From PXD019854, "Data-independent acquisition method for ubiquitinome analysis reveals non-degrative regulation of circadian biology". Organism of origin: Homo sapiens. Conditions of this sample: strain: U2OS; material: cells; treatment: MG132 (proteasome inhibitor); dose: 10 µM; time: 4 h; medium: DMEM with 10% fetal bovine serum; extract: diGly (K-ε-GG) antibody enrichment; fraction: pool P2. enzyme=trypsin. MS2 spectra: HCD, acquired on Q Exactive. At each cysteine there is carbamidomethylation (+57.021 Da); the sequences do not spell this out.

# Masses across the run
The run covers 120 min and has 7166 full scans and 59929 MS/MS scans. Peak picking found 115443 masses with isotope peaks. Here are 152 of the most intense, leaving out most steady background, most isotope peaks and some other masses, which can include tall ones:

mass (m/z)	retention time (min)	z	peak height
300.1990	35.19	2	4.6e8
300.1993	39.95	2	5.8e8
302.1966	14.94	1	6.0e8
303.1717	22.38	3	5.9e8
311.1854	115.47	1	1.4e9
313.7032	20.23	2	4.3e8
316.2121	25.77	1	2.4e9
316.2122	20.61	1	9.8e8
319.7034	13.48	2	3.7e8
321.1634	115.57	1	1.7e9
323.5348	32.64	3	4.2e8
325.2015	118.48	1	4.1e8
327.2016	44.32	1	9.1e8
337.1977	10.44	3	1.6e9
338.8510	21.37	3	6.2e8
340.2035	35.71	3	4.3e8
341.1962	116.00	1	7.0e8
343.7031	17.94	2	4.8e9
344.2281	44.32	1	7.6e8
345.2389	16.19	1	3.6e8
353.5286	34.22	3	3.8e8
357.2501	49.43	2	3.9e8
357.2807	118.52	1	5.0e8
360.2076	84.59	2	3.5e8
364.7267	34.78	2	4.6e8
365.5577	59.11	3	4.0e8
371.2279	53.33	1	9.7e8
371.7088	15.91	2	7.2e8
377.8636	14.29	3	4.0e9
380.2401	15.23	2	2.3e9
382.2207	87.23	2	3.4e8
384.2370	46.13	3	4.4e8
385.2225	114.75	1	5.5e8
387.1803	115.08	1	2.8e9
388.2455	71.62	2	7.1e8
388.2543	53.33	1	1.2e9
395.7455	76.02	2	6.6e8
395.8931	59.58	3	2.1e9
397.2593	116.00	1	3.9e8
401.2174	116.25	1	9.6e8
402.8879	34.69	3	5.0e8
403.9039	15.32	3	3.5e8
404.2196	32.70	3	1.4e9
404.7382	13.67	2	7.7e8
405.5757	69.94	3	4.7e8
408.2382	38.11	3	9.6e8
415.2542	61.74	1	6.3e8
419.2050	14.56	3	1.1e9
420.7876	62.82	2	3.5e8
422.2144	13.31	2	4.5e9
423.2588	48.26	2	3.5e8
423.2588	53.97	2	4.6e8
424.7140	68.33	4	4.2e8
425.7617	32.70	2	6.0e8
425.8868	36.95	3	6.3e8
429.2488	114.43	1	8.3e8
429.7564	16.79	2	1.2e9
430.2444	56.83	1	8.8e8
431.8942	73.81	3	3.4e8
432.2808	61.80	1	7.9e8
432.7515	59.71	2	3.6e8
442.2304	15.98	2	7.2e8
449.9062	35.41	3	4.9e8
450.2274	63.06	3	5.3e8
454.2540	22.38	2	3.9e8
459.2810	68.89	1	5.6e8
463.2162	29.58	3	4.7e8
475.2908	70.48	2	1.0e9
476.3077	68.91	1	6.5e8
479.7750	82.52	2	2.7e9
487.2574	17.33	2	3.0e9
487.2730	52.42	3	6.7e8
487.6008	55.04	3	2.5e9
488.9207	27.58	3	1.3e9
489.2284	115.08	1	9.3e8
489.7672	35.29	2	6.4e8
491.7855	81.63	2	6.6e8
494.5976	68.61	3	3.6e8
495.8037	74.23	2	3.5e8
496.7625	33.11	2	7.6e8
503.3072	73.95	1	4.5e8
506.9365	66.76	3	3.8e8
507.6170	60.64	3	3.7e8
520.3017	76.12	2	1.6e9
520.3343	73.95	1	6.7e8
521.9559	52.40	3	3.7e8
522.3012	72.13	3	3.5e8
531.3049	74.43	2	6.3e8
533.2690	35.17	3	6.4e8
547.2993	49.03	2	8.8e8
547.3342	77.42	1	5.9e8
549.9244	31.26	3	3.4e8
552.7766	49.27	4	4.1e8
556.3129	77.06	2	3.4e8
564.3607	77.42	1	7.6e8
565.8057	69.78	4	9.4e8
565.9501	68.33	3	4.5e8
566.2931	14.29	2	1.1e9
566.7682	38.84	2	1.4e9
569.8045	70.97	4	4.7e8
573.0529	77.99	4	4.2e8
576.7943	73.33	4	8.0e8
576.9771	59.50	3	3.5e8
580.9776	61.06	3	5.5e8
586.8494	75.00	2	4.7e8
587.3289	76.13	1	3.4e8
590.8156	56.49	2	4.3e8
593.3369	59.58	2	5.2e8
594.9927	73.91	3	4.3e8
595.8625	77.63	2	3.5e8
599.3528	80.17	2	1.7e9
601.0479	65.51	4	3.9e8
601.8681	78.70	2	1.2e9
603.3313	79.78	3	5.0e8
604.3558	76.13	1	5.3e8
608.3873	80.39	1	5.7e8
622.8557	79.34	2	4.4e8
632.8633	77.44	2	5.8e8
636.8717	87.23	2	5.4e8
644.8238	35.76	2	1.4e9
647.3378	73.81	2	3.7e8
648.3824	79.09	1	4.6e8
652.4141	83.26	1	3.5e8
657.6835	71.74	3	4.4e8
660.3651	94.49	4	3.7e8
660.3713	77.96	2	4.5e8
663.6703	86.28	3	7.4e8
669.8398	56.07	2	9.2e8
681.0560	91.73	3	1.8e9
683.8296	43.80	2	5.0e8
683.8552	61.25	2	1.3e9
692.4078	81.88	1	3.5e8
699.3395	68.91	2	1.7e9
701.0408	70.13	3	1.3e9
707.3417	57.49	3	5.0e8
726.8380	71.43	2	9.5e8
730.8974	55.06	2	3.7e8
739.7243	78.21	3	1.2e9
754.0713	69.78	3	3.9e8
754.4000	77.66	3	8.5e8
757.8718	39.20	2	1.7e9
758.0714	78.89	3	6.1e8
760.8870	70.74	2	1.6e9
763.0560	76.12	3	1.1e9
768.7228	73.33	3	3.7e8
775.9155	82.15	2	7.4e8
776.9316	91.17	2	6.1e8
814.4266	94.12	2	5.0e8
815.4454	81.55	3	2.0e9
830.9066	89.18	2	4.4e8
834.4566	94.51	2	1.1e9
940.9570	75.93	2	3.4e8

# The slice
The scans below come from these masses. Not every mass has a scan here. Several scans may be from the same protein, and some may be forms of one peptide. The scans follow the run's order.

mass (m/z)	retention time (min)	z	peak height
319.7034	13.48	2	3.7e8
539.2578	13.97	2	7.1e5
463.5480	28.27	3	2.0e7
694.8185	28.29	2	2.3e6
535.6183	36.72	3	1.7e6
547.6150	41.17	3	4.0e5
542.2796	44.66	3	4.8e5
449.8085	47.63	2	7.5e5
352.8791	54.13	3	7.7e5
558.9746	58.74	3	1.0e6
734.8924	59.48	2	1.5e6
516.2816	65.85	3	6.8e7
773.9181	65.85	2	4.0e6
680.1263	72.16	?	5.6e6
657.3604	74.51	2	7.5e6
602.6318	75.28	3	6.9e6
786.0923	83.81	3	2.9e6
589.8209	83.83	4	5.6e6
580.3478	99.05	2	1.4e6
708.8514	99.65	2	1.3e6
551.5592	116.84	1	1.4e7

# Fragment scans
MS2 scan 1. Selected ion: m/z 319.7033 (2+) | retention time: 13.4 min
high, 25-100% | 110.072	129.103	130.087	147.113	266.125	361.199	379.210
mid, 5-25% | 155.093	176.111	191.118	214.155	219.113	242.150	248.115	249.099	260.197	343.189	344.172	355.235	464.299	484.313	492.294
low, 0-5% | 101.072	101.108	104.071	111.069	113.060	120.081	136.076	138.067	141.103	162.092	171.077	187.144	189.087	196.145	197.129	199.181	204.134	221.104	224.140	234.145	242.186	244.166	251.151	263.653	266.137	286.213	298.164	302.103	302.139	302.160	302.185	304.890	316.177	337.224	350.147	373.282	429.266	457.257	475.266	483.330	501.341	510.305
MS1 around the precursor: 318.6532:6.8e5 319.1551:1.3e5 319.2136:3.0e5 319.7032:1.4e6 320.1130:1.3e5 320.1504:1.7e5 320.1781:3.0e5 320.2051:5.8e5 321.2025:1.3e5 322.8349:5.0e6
Fragment matches: -
Interpretation: not identified

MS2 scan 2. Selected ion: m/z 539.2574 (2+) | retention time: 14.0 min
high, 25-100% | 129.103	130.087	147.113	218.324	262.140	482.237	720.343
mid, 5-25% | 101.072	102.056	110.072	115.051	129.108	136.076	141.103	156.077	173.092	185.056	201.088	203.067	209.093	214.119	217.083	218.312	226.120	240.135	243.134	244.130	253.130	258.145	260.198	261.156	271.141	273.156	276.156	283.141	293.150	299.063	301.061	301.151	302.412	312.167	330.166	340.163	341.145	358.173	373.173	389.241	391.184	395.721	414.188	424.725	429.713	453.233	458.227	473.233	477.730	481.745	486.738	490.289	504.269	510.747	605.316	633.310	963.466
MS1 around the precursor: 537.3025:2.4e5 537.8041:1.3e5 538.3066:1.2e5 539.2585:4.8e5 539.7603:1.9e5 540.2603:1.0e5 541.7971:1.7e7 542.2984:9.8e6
Fragment matches:
- 147.11: y1 +K
- 262.14: y2 +D
- 391.18: y3 +E
- 504.27: y4 +L
- 633.31: y5 +E
- 720.34: y6 +S
- 481.75: y7²⁺ +K(+114.04)
- 358.17: b2 +DK(+114.04)
- 129.10: y1-H2O
- 130.09: y1-NH3
- 244.13: y2-H2O
- 373.17: y3-H2O
- 473.23: y7-NH3²⁺
- 340.16: b2-H2O
- 341.15: b2-NH3
- 330.17: internal-SEL
- 102.06: imm(E)
Interpretation: DK(+114.04)SELEDK - 99%

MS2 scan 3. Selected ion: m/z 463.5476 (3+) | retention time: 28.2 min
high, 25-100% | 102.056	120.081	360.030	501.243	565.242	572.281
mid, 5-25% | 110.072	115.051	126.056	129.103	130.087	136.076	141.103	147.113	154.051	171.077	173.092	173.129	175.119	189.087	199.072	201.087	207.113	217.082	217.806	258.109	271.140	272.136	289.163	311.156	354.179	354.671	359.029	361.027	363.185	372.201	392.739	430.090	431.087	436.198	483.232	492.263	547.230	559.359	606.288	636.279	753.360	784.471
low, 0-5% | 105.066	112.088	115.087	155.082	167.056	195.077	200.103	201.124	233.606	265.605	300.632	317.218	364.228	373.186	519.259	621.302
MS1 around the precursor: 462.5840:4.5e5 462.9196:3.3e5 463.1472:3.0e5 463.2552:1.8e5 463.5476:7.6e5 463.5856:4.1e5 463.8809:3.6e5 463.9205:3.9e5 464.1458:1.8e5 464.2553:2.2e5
Fragment matches:
- 175.12: y1 +R
- 289.16: y2 +N
- 436.20: y3 +M(+15.99)
- 565.24: y4 +E
- 636.28: y5 +A
- 519.26: b3 +FK(+114.04)E
- 606.29: b4 +S
- 753.36: b5 +F
- 272.14: y2-NH3
- 547.23: y4-H2O
- 572.28: y5-CH4SO
- 372.20: b2-H2O
- 373.19: b2-NH3
- 501.24: b3-H2O
- 102.06: imm(E)
- 112.09: imm(R-NH3)
- 120.08: imm(F)
Interpretation: FK(+114.04)ESFAEM(+15.99)NR - 99%

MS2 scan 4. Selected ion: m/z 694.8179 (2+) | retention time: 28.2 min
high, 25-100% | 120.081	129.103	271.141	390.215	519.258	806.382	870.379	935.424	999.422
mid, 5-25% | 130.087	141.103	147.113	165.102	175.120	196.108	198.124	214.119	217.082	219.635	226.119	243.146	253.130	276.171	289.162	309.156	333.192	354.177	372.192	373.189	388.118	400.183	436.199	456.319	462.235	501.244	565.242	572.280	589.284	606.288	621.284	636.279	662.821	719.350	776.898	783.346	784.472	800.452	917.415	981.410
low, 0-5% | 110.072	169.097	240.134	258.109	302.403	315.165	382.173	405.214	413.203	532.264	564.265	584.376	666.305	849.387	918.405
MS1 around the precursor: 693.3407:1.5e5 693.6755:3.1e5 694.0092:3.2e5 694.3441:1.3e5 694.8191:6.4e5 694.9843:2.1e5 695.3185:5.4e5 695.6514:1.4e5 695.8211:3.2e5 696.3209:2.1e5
Same neutral mass as scan 3, at another charge and at about the same time. The peaks in common include scan 3's b3, b4, y1, y2, y3, y4 and y5.
Fragment matches:
- 175.12: y1 +R
- 289.16: y2 +N
- 436.20: y3 +M(+15.99)
- 565.24: y4 +E
- 636.28: y5 +A
- 783.35: y6 +F
- 870.38: y7 +S
- 999.42: y8 +E
- 621.28: y9²⁺ +K(+114.04)
- 390.22: b2 +FK(+114.04)
- 519.26: b3 +E
- 606.29: b4 +S
- 572.28: y5-CH4SO
- 719.35: y6-CH4SO
- 981.41: y8-H2O
- 589.28: y9-CH4SO²⁺
- 373.19: b2-NH3
- 501.24: b3-H2O
- 806.38: b6-H2O
- 935.42: b7-H2O
- 662.82: p-CH4SO²⁺
- 217.08: internal-ES
- 354.18: internal-K(+114.04)E-H2O
- 372.19: internal-K(+114.04)E
- 120.08: imm(F)
Interpretation: FK(+114.04)ESFAEM(+15.99)NR - 99%

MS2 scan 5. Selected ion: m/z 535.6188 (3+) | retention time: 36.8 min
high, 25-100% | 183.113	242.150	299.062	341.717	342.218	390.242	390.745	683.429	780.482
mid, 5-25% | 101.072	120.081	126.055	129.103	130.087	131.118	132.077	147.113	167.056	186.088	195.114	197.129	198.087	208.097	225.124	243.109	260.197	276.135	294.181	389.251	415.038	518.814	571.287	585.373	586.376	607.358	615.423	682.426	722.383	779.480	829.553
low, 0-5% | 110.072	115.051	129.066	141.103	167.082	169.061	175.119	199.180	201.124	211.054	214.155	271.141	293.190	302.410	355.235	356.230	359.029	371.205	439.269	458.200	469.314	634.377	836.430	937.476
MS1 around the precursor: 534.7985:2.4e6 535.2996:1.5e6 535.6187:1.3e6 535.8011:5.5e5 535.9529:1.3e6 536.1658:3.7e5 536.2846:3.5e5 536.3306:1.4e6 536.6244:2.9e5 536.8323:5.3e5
Fragment matches:
- 147.11: y1 +K
- 294.18: y2 +F
- 607.36: y4 +AK(+114.04)
- 722.38: y5 +D
- 836.43: y6 +N
- 937.48: y7 +T
- 242.15: b2 +LQ
- 355.24: b3 +I
- 129.10: y1-H2O
- 130.09: y1-NH3
- 225.12: b2-NH3
- 214.16: a2
- 101.07: imm(Q)
- 120.08: imm(F)
Interpretation: LQIQGQTNDAK(+114.04)FK - 99%

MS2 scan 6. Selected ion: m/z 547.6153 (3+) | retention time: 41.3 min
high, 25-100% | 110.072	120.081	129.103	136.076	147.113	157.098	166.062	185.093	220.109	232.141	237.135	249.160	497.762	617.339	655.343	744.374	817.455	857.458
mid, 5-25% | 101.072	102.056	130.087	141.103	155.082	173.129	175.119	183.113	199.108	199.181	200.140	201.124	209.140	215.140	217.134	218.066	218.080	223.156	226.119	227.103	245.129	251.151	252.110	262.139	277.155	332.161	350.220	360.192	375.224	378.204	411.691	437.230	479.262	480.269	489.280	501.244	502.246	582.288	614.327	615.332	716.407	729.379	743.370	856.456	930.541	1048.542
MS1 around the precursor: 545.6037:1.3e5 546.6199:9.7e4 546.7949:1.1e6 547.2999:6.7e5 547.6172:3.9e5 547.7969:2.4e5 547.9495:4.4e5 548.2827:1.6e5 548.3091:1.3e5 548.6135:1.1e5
Fragment matches:
- 147.11: y1 +K
- 262.14: y2 +D
- 375.22: y3 +I
- 655.34: y10²⁺
- 437.23: y10³⁺
- 185.09: b2 +SP
- 332.16: b3 +F
- 129.10: y1-H2O
- 130.09: y1-NH3
- 157.10: a2
- 102.06: imm(E)
- 110.07: imm(H)
- 120.08: imm(F)
Interpretation: SPFPEEK(+114.04)SHIIDK - 90%
Likely co-fragmented peptide: VHIEIGPDGR, charge 2, m/z 546.79; its peaks: y1 175.12, y2 232.14, b2 237.14, b3 350.22, b4 479.26, y5 501.24, y6 614.33, y7 743.37, y8 856.46

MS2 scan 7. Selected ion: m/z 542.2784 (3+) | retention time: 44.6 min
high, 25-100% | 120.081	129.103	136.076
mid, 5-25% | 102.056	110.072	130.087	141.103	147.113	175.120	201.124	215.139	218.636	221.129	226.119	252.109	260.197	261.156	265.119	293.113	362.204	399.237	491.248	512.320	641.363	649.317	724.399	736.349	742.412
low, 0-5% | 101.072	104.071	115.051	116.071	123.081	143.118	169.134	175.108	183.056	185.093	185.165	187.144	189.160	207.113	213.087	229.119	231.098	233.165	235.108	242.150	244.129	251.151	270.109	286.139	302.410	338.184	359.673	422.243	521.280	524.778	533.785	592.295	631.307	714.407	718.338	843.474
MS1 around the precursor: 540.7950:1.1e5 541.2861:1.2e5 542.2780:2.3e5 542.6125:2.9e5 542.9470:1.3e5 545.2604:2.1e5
Fragment matches:
- 147.11: y1 +K
- 261.16: y2 +N
- 362.20: y3 +T
- 491.25: y4 +E
- 592.30: y5 +T
- 649.32: y6 +G
- 736.35: y7 +S
- 399.24: b3 +K(+114.04)GV
- 512.32: b4 +L
- 641.36: b5 +E
- 742.41: b6 +T
- 129.10: y1-H2O
- 130.09: y1-NH3
- 244.13: y2-NH3
- 631.31: y6-H2O
- 718.34: y7-H2O
- 359.67: y7-H2O²⁺
- 724.40: b6-H2O
- 207.11: internal-FS-CO
- 213.09: internal-ET-H2O
- 231.10: internal-ET
- 235.11: internal-FS
- 102.06: imm(E)
- 120.08: imm(F)
Interpretation: K(+114.04)GVLETFSGTETNK - 99%

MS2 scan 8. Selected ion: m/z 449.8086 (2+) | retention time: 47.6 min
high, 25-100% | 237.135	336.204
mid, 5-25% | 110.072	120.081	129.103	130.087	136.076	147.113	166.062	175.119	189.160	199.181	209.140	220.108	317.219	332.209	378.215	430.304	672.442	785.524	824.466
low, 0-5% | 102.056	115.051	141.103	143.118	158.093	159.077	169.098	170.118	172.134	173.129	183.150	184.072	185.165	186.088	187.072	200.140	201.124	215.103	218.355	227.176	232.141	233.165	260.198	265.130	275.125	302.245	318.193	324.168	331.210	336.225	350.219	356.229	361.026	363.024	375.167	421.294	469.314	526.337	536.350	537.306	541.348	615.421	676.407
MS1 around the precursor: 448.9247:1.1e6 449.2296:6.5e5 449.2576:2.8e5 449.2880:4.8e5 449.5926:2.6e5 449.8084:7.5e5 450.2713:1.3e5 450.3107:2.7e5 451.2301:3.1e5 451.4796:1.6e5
Fragment matches:
- 147.11: y1 +K
- 260.20: y2 +I
- 317.22: y3 +G
- 430.30: y4 +L
- 672.44: y5 +K(+114.04)
- 785.52: y6 +L
- 227.18: b2 +LL
- 469.31: b3 +K(+114.04)
- 129.10: y1-H2O
- 130.09: y1-NH3
- 199.18: a2
Interpretation: LLK(+114.04)LGIK - 75% / LLK(+114.04)LGLK - 20%
The sequence fits with Ile and with Leu.

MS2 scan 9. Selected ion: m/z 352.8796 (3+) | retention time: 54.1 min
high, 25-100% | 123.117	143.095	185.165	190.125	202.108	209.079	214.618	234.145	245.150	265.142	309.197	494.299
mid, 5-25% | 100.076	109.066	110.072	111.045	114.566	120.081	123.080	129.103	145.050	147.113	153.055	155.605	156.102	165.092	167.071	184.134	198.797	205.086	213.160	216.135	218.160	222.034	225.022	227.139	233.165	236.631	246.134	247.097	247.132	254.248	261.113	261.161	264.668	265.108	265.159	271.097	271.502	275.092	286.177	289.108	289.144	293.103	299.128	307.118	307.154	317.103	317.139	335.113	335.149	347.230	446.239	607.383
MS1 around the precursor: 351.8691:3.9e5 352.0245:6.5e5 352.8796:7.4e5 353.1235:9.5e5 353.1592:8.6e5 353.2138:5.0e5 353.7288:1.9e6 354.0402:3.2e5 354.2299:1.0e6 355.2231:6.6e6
Fragment matches: -
Interpretation: unknown

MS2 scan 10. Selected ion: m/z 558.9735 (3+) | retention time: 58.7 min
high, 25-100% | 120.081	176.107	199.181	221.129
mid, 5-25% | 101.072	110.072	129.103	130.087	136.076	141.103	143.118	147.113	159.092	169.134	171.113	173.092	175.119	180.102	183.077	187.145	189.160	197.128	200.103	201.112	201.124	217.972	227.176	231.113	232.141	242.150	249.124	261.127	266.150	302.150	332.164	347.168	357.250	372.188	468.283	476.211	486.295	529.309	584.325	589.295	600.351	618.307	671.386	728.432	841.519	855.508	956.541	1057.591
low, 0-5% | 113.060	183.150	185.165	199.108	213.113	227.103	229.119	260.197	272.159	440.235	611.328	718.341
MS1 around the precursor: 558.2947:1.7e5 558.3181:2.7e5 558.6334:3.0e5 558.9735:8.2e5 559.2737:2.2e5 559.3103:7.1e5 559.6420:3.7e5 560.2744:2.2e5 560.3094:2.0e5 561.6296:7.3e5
Fragment matches:
- 147.11: y1 +K
- 260.20: y2 +L
- 357.25: y3 +P
- 486.30: y4 +E
- 728.43: y5 +K(+114.04)
- 841.52: y6 +L
- 956.54: y7 +D
- 1057.59: y8 +T
- 249.12: b2 +FT
- 129.10: y1-H2O
- 130.09: y1-NH3
- 468.28: y4-H2O
- 584.33: y9-H2O²⁺
- 231.11: b2-H2O
- 302.15: b3-H2O
- 221.13: a2
- 242.15: internal-AVA
- 272.16: internal-TAV
- 101.07: imm(Q)
- 120.08: imm(F)
Interpretation: FTAVAQTDLK(+114.04)EPLK - 99%

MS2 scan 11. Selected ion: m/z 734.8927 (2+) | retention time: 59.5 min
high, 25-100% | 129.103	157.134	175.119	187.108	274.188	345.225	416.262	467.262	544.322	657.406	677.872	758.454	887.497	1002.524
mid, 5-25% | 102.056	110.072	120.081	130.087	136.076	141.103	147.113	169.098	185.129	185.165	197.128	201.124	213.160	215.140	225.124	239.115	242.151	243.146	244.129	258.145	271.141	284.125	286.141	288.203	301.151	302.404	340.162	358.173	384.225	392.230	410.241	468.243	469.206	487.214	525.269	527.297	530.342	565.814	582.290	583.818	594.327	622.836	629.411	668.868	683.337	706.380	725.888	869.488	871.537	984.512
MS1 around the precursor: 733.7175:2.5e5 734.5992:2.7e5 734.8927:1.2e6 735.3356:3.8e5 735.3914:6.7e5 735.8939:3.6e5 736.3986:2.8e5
Fragment matches:
- 175.12: y1 +R
- 274.19: y2 +V
- 345.23: y3 +A
- 416.26: y4 +A
- 544.32: y5 +Q
- 657.41: y6 +L
- 758.45: y7 +T
- 887.50: y8 +E
- 1002.52: y9 +D
- 622.84: y10²⁺ +K(+114.04)
- 225.12: b2 +(-17.03)-QI
- 467.26: b3 +K(+114.04)
- 582.29: b4 +D
- 527.30: y5-NH3
- 869.49: y8-H2O
- 984.51: y9-H2O
- 197.13: a2
- 725.89: p-H2O²⁺
- 215.14: internal-TL
- 242.15: internal-LQ
- 271.14: internal-QAA
- 358.17: internal-K(+114.04)D
- 384.23: internal-LQAA
- 469.21: internal-K(+114.04)DE-H2O
- 487.21: internal-K(+114.04)DE
- 102.06: imm(E)
Interpretation: (-17.03)-QIK(+114.04)DETLQAAVR - 99%

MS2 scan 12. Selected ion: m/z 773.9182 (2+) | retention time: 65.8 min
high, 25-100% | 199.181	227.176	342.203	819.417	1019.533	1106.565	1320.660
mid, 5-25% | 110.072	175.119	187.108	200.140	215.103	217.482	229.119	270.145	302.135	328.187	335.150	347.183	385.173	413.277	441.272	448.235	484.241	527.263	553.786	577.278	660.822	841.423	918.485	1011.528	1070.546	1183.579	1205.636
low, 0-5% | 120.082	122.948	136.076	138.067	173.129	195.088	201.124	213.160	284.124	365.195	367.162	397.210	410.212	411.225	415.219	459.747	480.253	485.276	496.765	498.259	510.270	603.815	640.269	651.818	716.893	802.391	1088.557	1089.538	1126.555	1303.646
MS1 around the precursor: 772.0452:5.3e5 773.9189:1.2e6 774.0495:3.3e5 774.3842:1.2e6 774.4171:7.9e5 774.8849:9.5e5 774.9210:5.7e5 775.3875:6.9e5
Fragment matches:
- 175.12: y1 +R
- 335.15: y2 +C
- 448.24: y3 +L
- 577.28: y4 +E
- 819.42: y5 +K(+114.04)
- 918.49: y6 +V
- 459.75: y6²⁺
- 1019.53: y7 +T
- 510.27: y7²⁺
- 1106.57: y8 +S
- 553.79: y8²⁺
- 1205.64: y9 +V
- 1320.66: y10 +D
- 227.18: b2 +II
- 342.20: b3 +D
- 441.27: b4 +V
- 802.39: y5-NH3
- 1088.56: y8-H2O
- 1089.54: y8-NH3
- 1303.65: y10-NH3
- 199.18: a2
- 413.28: a4
- 173.13: internal-TV-CO
- 187.11: internal-VS
- 201.12: internal-TV
- 215.10: internal-DV
- 229.12: internal-ID
- 284.12: internal-DVS-H2O
- 302.14: internal-DVS
- 328.19: internal-IDV
- 415.22: internal-IDVS
- 485.28: internal-K(+114.04)EL
Interpretation: IIDVSTVK(+114.04)ELCR - 99%

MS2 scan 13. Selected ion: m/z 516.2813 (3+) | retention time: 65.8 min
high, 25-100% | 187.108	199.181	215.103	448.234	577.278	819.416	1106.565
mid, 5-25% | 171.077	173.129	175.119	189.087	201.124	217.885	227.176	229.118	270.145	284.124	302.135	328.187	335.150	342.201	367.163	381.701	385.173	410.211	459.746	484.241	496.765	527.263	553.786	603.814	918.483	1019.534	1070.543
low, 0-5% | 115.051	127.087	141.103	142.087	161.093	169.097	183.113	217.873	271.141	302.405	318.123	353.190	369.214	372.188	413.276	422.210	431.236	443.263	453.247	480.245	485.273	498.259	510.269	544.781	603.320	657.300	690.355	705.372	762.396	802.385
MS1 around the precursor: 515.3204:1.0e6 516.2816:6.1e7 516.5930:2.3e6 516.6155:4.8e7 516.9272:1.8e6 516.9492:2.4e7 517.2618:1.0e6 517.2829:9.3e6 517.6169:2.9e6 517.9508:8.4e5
Same neutral mass as scan 12, at another charge and at about the same time. The peaks in common include scan 12's y4, y5, y6, y6²⁺, y7, y7²⁺, y8 and y8²⁺.
Fragment matches:
- 175.12: y1 +R
- 335.15: y2 +C
- 448.23: y3 +L
- 577.28: y4 +E
- 819.42: y5 +K(+114.04)
- 410.21: y5²⁺
- 918.48: y6 +V
- 459.75: y6²⁺
- 1019.53: y7 +T
- 510.27: y7²⁺
- 1106.57: y8 +S
- 553.79: y8²⁺
- 603.32: y9²⁺ +V
- 227.18: b2 +II
- 342.20: b3 +D
- 318.12: y2-NH3
- 802.39: y5-NH3
- 544.78: y8-H2O²⁺
- 199.18: a2
- 161.09: internal-ST-CO
- 169.10: internal-VS-H2O
- 171.08: internal-ST-H2O
- 173.13: internal-TV-CO
- 183.11: internal-TV-H2O
- 187.11: internal-VS
- 189.09: internal-ST
- 201.12: internal-TV
- 215.10: internal-DV
- 229.12: internal-ID
- 284.12: internal-DVS-H2O
- 302.14: internal-DVS
- 328.19: internal-IDV
- 372.19: internal-K(+114.04)E
- 443.26: internal-TVK(+114.04)
- 485.27: internal-K(+114.04)EL
Interpretation: IIDVSTVK(+114.04)ELCR - 99%

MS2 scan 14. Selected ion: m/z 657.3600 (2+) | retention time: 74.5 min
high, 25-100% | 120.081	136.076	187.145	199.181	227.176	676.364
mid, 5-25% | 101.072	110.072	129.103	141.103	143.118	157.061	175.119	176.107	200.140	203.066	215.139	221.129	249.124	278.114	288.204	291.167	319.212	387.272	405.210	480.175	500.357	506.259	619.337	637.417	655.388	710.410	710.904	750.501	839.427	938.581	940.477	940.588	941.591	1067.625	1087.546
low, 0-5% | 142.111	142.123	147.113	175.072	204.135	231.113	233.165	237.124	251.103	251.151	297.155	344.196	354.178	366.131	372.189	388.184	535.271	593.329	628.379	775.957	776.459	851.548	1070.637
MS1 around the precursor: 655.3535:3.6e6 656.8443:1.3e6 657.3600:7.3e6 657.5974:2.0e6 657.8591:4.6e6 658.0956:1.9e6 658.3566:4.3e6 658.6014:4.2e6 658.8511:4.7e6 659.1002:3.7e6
Fragment matches:
- 147.11: y1 +K
- 204.14: y2 +G
- 291.17: y3 +S
- 405.21: y4 +N
- 506.26: y5 +T
- 619.34: y6 +L
- 676.36: y7 +G
- 839.43: y8 +Y
- 940.48: y9 +T
- 1087.55: y10 +F
- 227.18: b2 +LI
- 129.10: y1-H2O
- 388.18: y4-NH3
- 535.27: y10-H2O²⁺
- 199.18: a2
- 187.15: internal-LT-CO
- 215.14: internal-LT
- 221.13: internal-FT-CO
- 231.11: internal-FT-H2O
- 249.12: internal-FT
- 120.08: imm(F)
- 136.08: imm(Y)
Interpretation: LIFTYGLTNSGK - 99%

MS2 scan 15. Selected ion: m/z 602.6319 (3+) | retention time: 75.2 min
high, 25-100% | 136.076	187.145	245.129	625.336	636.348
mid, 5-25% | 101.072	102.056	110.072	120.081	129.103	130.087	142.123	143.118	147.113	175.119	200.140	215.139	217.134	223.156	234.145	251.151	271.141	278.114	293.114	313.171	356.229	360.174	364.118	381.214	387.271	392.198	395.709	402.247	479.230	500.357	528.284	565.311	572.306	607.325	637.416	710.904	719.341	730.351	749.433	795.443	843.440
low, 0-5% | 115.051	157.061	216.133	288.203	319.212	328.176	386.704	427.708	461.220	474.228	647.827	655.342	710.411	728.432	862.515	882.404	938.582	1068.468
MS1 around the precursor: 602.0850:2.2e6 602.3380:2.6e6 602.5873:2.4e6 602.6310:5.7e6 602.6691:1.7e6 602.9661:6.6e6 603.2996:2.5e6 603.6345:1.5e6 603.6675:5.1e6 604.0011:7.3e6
Fragment matches:
- 147.11: y1 +K
- 234.15: y2 +S
- 381.21: y3 +F
- 528.28: y4 +F
- 625.34: y5 +P
- 313.17: y5²⁺
- 795.44: y7 +GL
- 356.23: b2 +LK(+114.04)
- 572.31: b4 +TD
- 719.34: b5 +M(+15.99)
- 360.17: b5²⁺
- 882.40: b6 +Y
- 1068.47: b8 +EG
- 129.10: y1-H2O
- 130.09: y1-NH3
- 216.13: y2-H2O
- 607.33: y5-H2O
- 655.34: b5-CH4SO
- 217.13: internal-PF-CO
- 245.13: internal-PF
- 293.11: internal-YE
- 364.12: internal-TDM(+15.99)
- 392.20: internal-PFF
- 479.23: internal-PFFS
- 102.06: imm(E)
- 120.08: imm(F)
- 136.08: imm(Y)
Interpretation: LK(+114.04)TDM(+15.99)YEGLPFFSK - 99%

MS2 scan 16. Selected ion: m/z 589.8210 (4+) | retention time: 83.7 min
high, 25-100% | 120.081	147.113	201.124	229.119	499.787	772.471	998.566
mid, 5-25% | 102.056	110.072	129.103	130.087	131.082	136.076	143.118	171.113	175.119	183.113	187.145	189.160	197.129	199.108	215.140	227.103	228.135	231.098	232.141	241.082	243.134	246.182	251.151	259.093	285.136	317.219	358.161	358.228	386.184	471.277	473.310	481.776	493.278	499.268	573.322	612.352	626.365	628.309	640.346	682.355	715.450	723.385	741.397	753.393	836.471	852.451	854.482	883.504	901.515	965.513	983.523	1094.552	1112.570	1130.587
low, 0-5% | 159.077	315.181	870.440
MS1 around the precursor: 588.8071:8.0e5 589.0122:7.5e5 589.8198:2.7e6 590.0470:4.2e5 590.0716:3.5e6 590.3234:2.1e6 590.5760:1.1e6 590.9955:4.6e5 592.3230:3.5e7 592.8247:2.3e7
Fragment matches:
- 147.11: y1 +K
- 246.18: y2 +V
- 317.22: y3 +A
- 473.31: y5 +GV
- 715.45: y6 +K(+114.04)
- 358.23: y6²⁺
- 772.47: y7 +G
- 901.52: y8 +E
- 998.57: y9 +P
- 499.79: y9²⁺
- 573.32: y10²⁺ +F
- 229.12: b2 +VE
- 358.16: b3 +E
- 129.10: y1-H2O
- 130.09: y1-NH3
- 883.50: y8-H2O
- 201.12: a2
- 143.12: internal-VA-CO
- 171.11: internal-VA
- 187.15: internal-LT-CO
- 197.13: internal-LT-H2O
- 199.11: internal-PE-CO
- 215.14: internal-LT
- 227.10: internal-PE
- 228.14: internal-GVA
- 231.10: internal-EE-CO
- 241.08: internal-EE-H2O
- 243.13: internal-EL
- 251.15: internal-HL
- 259.09: internal-EE
- 285.14: internal-FH
- 386.18: internal-TFH
- 493.28: internal-HLLE
- 499.27: internal-LTFH
- 682.36: internal-PEGK(+114.04)GV
- 102.06: imm(E)
- 110.07: imm(H)
- 120.08: imm(F)
Interpretation: VEELTFHLLEFPEGK(+114.04)GVAVK - 99%

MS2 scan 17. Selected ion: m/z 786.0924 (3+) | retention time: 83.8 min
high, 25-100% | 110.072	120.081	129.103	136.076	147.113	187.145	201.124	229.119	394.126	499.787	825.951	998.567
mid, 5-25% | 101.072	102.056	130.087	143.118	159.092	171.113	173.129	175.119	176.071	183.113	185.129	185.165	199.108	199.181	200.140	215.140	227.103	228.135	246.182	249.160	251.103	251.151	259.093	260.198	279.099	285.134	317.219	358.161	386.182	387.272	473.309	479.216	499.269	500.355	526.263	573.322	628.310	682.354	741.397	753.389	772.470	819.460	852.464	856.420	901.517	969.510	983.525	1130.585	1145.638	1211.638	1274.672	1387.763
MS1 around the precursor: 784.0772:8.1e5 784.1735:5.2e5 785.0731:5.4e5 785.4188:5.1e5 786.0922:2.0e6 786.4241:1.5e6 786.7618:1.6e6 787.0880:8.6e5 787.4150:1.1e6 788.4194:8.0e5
The same neutral mass as scan 16, in a different charge state and at about the same time. The peaks in common include scan 16's y2, y3, y5, y7, y8, y9, y9²⁺ and y10²⁺.
Fragment matches:
- 147.11: y1 +K
- 246.18: y2 +V
- 317.22: y3 +A
- 473.31: y5 +GV
- 772.47: y7 +GK(+114.04)
- 901.52: y8 +E
- 998.57: y9 +P
- 499.79: y9²⁺
- 1145.64: y10 +F
- 573.32: y10²⁺
- 1274.67: y11 +E
- 1387.76: y12 +L
- 819.46: y14²⁺ +HL
- 229.12: b2 +VE
- 358.16: b3 +E
- 856.42: b7
- 969.51: b8 +L
- 1211.64: b10 +LE
- 129.10: y1-H2O
- 130.09: y1-NH3
- 201.12: a2
- 143.12: internal-VA-CO
- 171.11: internal-VA
- 187.15: internal-LT-CO
- 199.11: internal-PE-CO
- 215.14: internal-LT
- 227.10: internal-PE
- 228.14: internal-GVA
- 251.15: internal-HL
- 259.09: internal-EE
- 285.13: internal-FH
- 386.18: internal-TFH
- 499.27: internal-LTFH
- 526.26: internal-PEGK(+114.04)
- 682.35: internal-PEGK(+114.04)GV
- 102.06: imm(E)
- 110.07: imm(H)
- 120.08: imm(F)
Interpretation: VEELTFHLLEFPEGK(+114.04)GVAVK - 99%

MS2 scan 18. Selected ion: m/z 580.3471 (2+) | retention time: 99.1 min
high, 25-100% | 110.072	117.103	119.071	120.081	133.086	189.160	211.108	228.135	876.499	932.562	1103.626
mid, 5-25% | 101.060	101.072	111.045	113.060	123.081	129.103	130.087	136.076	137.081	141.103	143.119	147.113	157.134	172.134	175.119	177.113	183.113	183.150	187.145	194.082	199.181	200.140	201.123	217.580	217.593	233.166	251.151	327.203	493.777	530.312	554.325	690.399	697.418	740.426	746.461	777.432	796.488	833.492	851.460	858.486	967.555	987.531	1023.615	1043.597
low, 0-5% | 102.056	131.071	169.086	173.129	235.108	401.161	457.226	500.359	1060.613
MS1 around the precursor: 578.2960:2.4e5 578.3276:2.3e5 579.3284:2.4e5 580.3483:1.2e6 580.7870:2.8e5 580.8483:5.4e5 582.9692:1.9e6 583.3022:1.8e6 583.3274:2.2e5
Fragment matches: -
Interpretation: unassigned

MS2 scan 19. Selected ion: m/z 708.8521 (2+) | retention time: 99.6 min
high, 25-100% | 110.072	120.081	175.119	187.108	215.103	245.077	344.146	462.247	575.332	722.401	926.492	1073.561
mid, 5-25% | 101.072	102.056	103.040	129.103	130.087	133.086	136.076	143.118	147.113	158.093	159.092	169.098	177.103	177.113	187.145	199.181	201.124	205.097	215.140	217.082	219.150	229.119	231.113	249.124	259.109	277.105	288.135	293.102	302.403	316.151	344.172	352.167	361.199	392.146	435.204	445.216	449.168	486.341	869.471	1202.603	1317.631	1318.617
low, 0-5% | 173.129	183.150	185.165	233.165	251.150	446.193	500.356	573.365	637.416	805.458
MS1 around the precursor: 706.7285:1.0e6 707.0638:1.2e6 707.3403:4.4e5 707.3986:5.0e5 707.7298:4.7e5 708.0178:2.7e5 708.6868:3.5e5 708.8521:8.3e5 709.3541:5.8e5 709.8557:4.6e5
Fragment matches:
- 175.12: y1 +R
- 361.20: y2 +W
- 462.25: y3 +T
- 575.33: y4 +L
- 722.40: y5 +F
- 869.47: y6 +F
- 926.49: y7 +G
- 1073.56: y8 +F
- 1202.60: y9 +E
- 1317.63: y10 +D
- 215.10: b2 +VD
- 344.15: b3 +E
- 158.09: y1-NH3
- 344.17: y2-NH3
- 445.22: y3-NH3
- 187.11: a2
- 316.15: a3
- 177.10: internal-FG-CO
- 187.15: internal-LT-CO
- 205.10: internal-FG
- 215.14: internal-LT
- 217.08: internal-DE-CO
- 245.08: internal-DE
- 288.14: internal-TW
- 352.17: internal-FGF
- 392.15: internal-DEF
- 449.17: internal-DEFG
- 102.06: imm(E)
- 120.08: imm(F)
- 159.09: imm(W)
Interpretation: VDEFGFFLTWR - 99%

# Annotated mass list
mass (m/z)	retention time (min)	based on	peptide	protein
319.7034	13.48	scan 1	not assigned	-
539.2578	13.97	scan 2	DK(+114.04)SELEDK	PNPLA8
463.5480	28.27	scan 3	FK(+114.04)ESFAEM(+15.99)NR	COX4I1
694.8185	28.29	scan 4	FK(+114.04)ESFAEM(+15.99)NR	COX4I1
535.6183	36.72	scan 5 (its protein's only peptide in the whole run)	LQIQGQTNDAK(+114.04)FK	SLC25A30 (rests on one peptide)
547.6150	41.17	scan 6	SPFPEEK(+114.04)SHIIDK	PNPLA8
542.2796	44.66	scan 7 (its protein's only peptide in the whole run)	K(+114.04)GVLETFSGTETNK	AK3 (rests on one peptide)
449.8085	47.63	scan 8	LLK(+114.04)LGIK (I or L uncertain)	KIF20B (or a close relative)
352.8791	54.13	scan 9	not assigned	-
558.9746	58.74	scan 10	FTAVAQTDLK(+114.04)EPLK	SERPINE2
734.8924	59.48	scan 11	(-17.03)-QIK(+114.04)DETLQAAVR	PNPLA8
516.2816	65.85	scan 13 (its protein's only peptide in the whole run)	IIDVSTVK(+114.04)ELCR	REXO2 (rests on one peptide)
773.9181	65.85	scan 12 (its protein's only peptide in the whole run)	IIDVSTVK(+114.04)ELCR	REXO2 (rests on one peptide)
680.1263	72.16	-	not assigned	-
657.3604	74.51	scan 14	LIFTYGLTNSGK	KIF20B
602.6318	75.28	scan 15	LK(+114.04)TDM(+15.99)YEGLPFFSK	PNPLA8
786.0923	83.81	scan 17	VEELTFHLLEFPEGK(+114.04)GVAVK	PNPLA8
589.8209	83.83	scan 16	VEELTFHLLEFPEGK(+114.04)GVAVK	PNPLA8
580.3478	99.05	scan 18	not assigned	-
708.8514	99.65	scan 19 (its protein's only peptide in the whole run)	VDEFGFFLTWR	PLCB4 (rests on one peptide)
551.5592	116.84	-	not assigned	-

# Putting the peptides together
- Scans 2, 6, 11, 15, 16 and 17: 5 peptides of Calcium-independent phospholipase A2-gamma (PNPLA8, Q9NP80). These scans cover residues 168-180, 232-239, 383-402, 414-425 and 768-781 of its 782 residues.
- Scans 8 and 14: 2 peptides of Kinesin-like protein KIF20B (KIF20B, Q96Q89). These scans cover residues 147-158 and 329-335 of its 1820 residues. 1 of the peptides could also come from a close relative.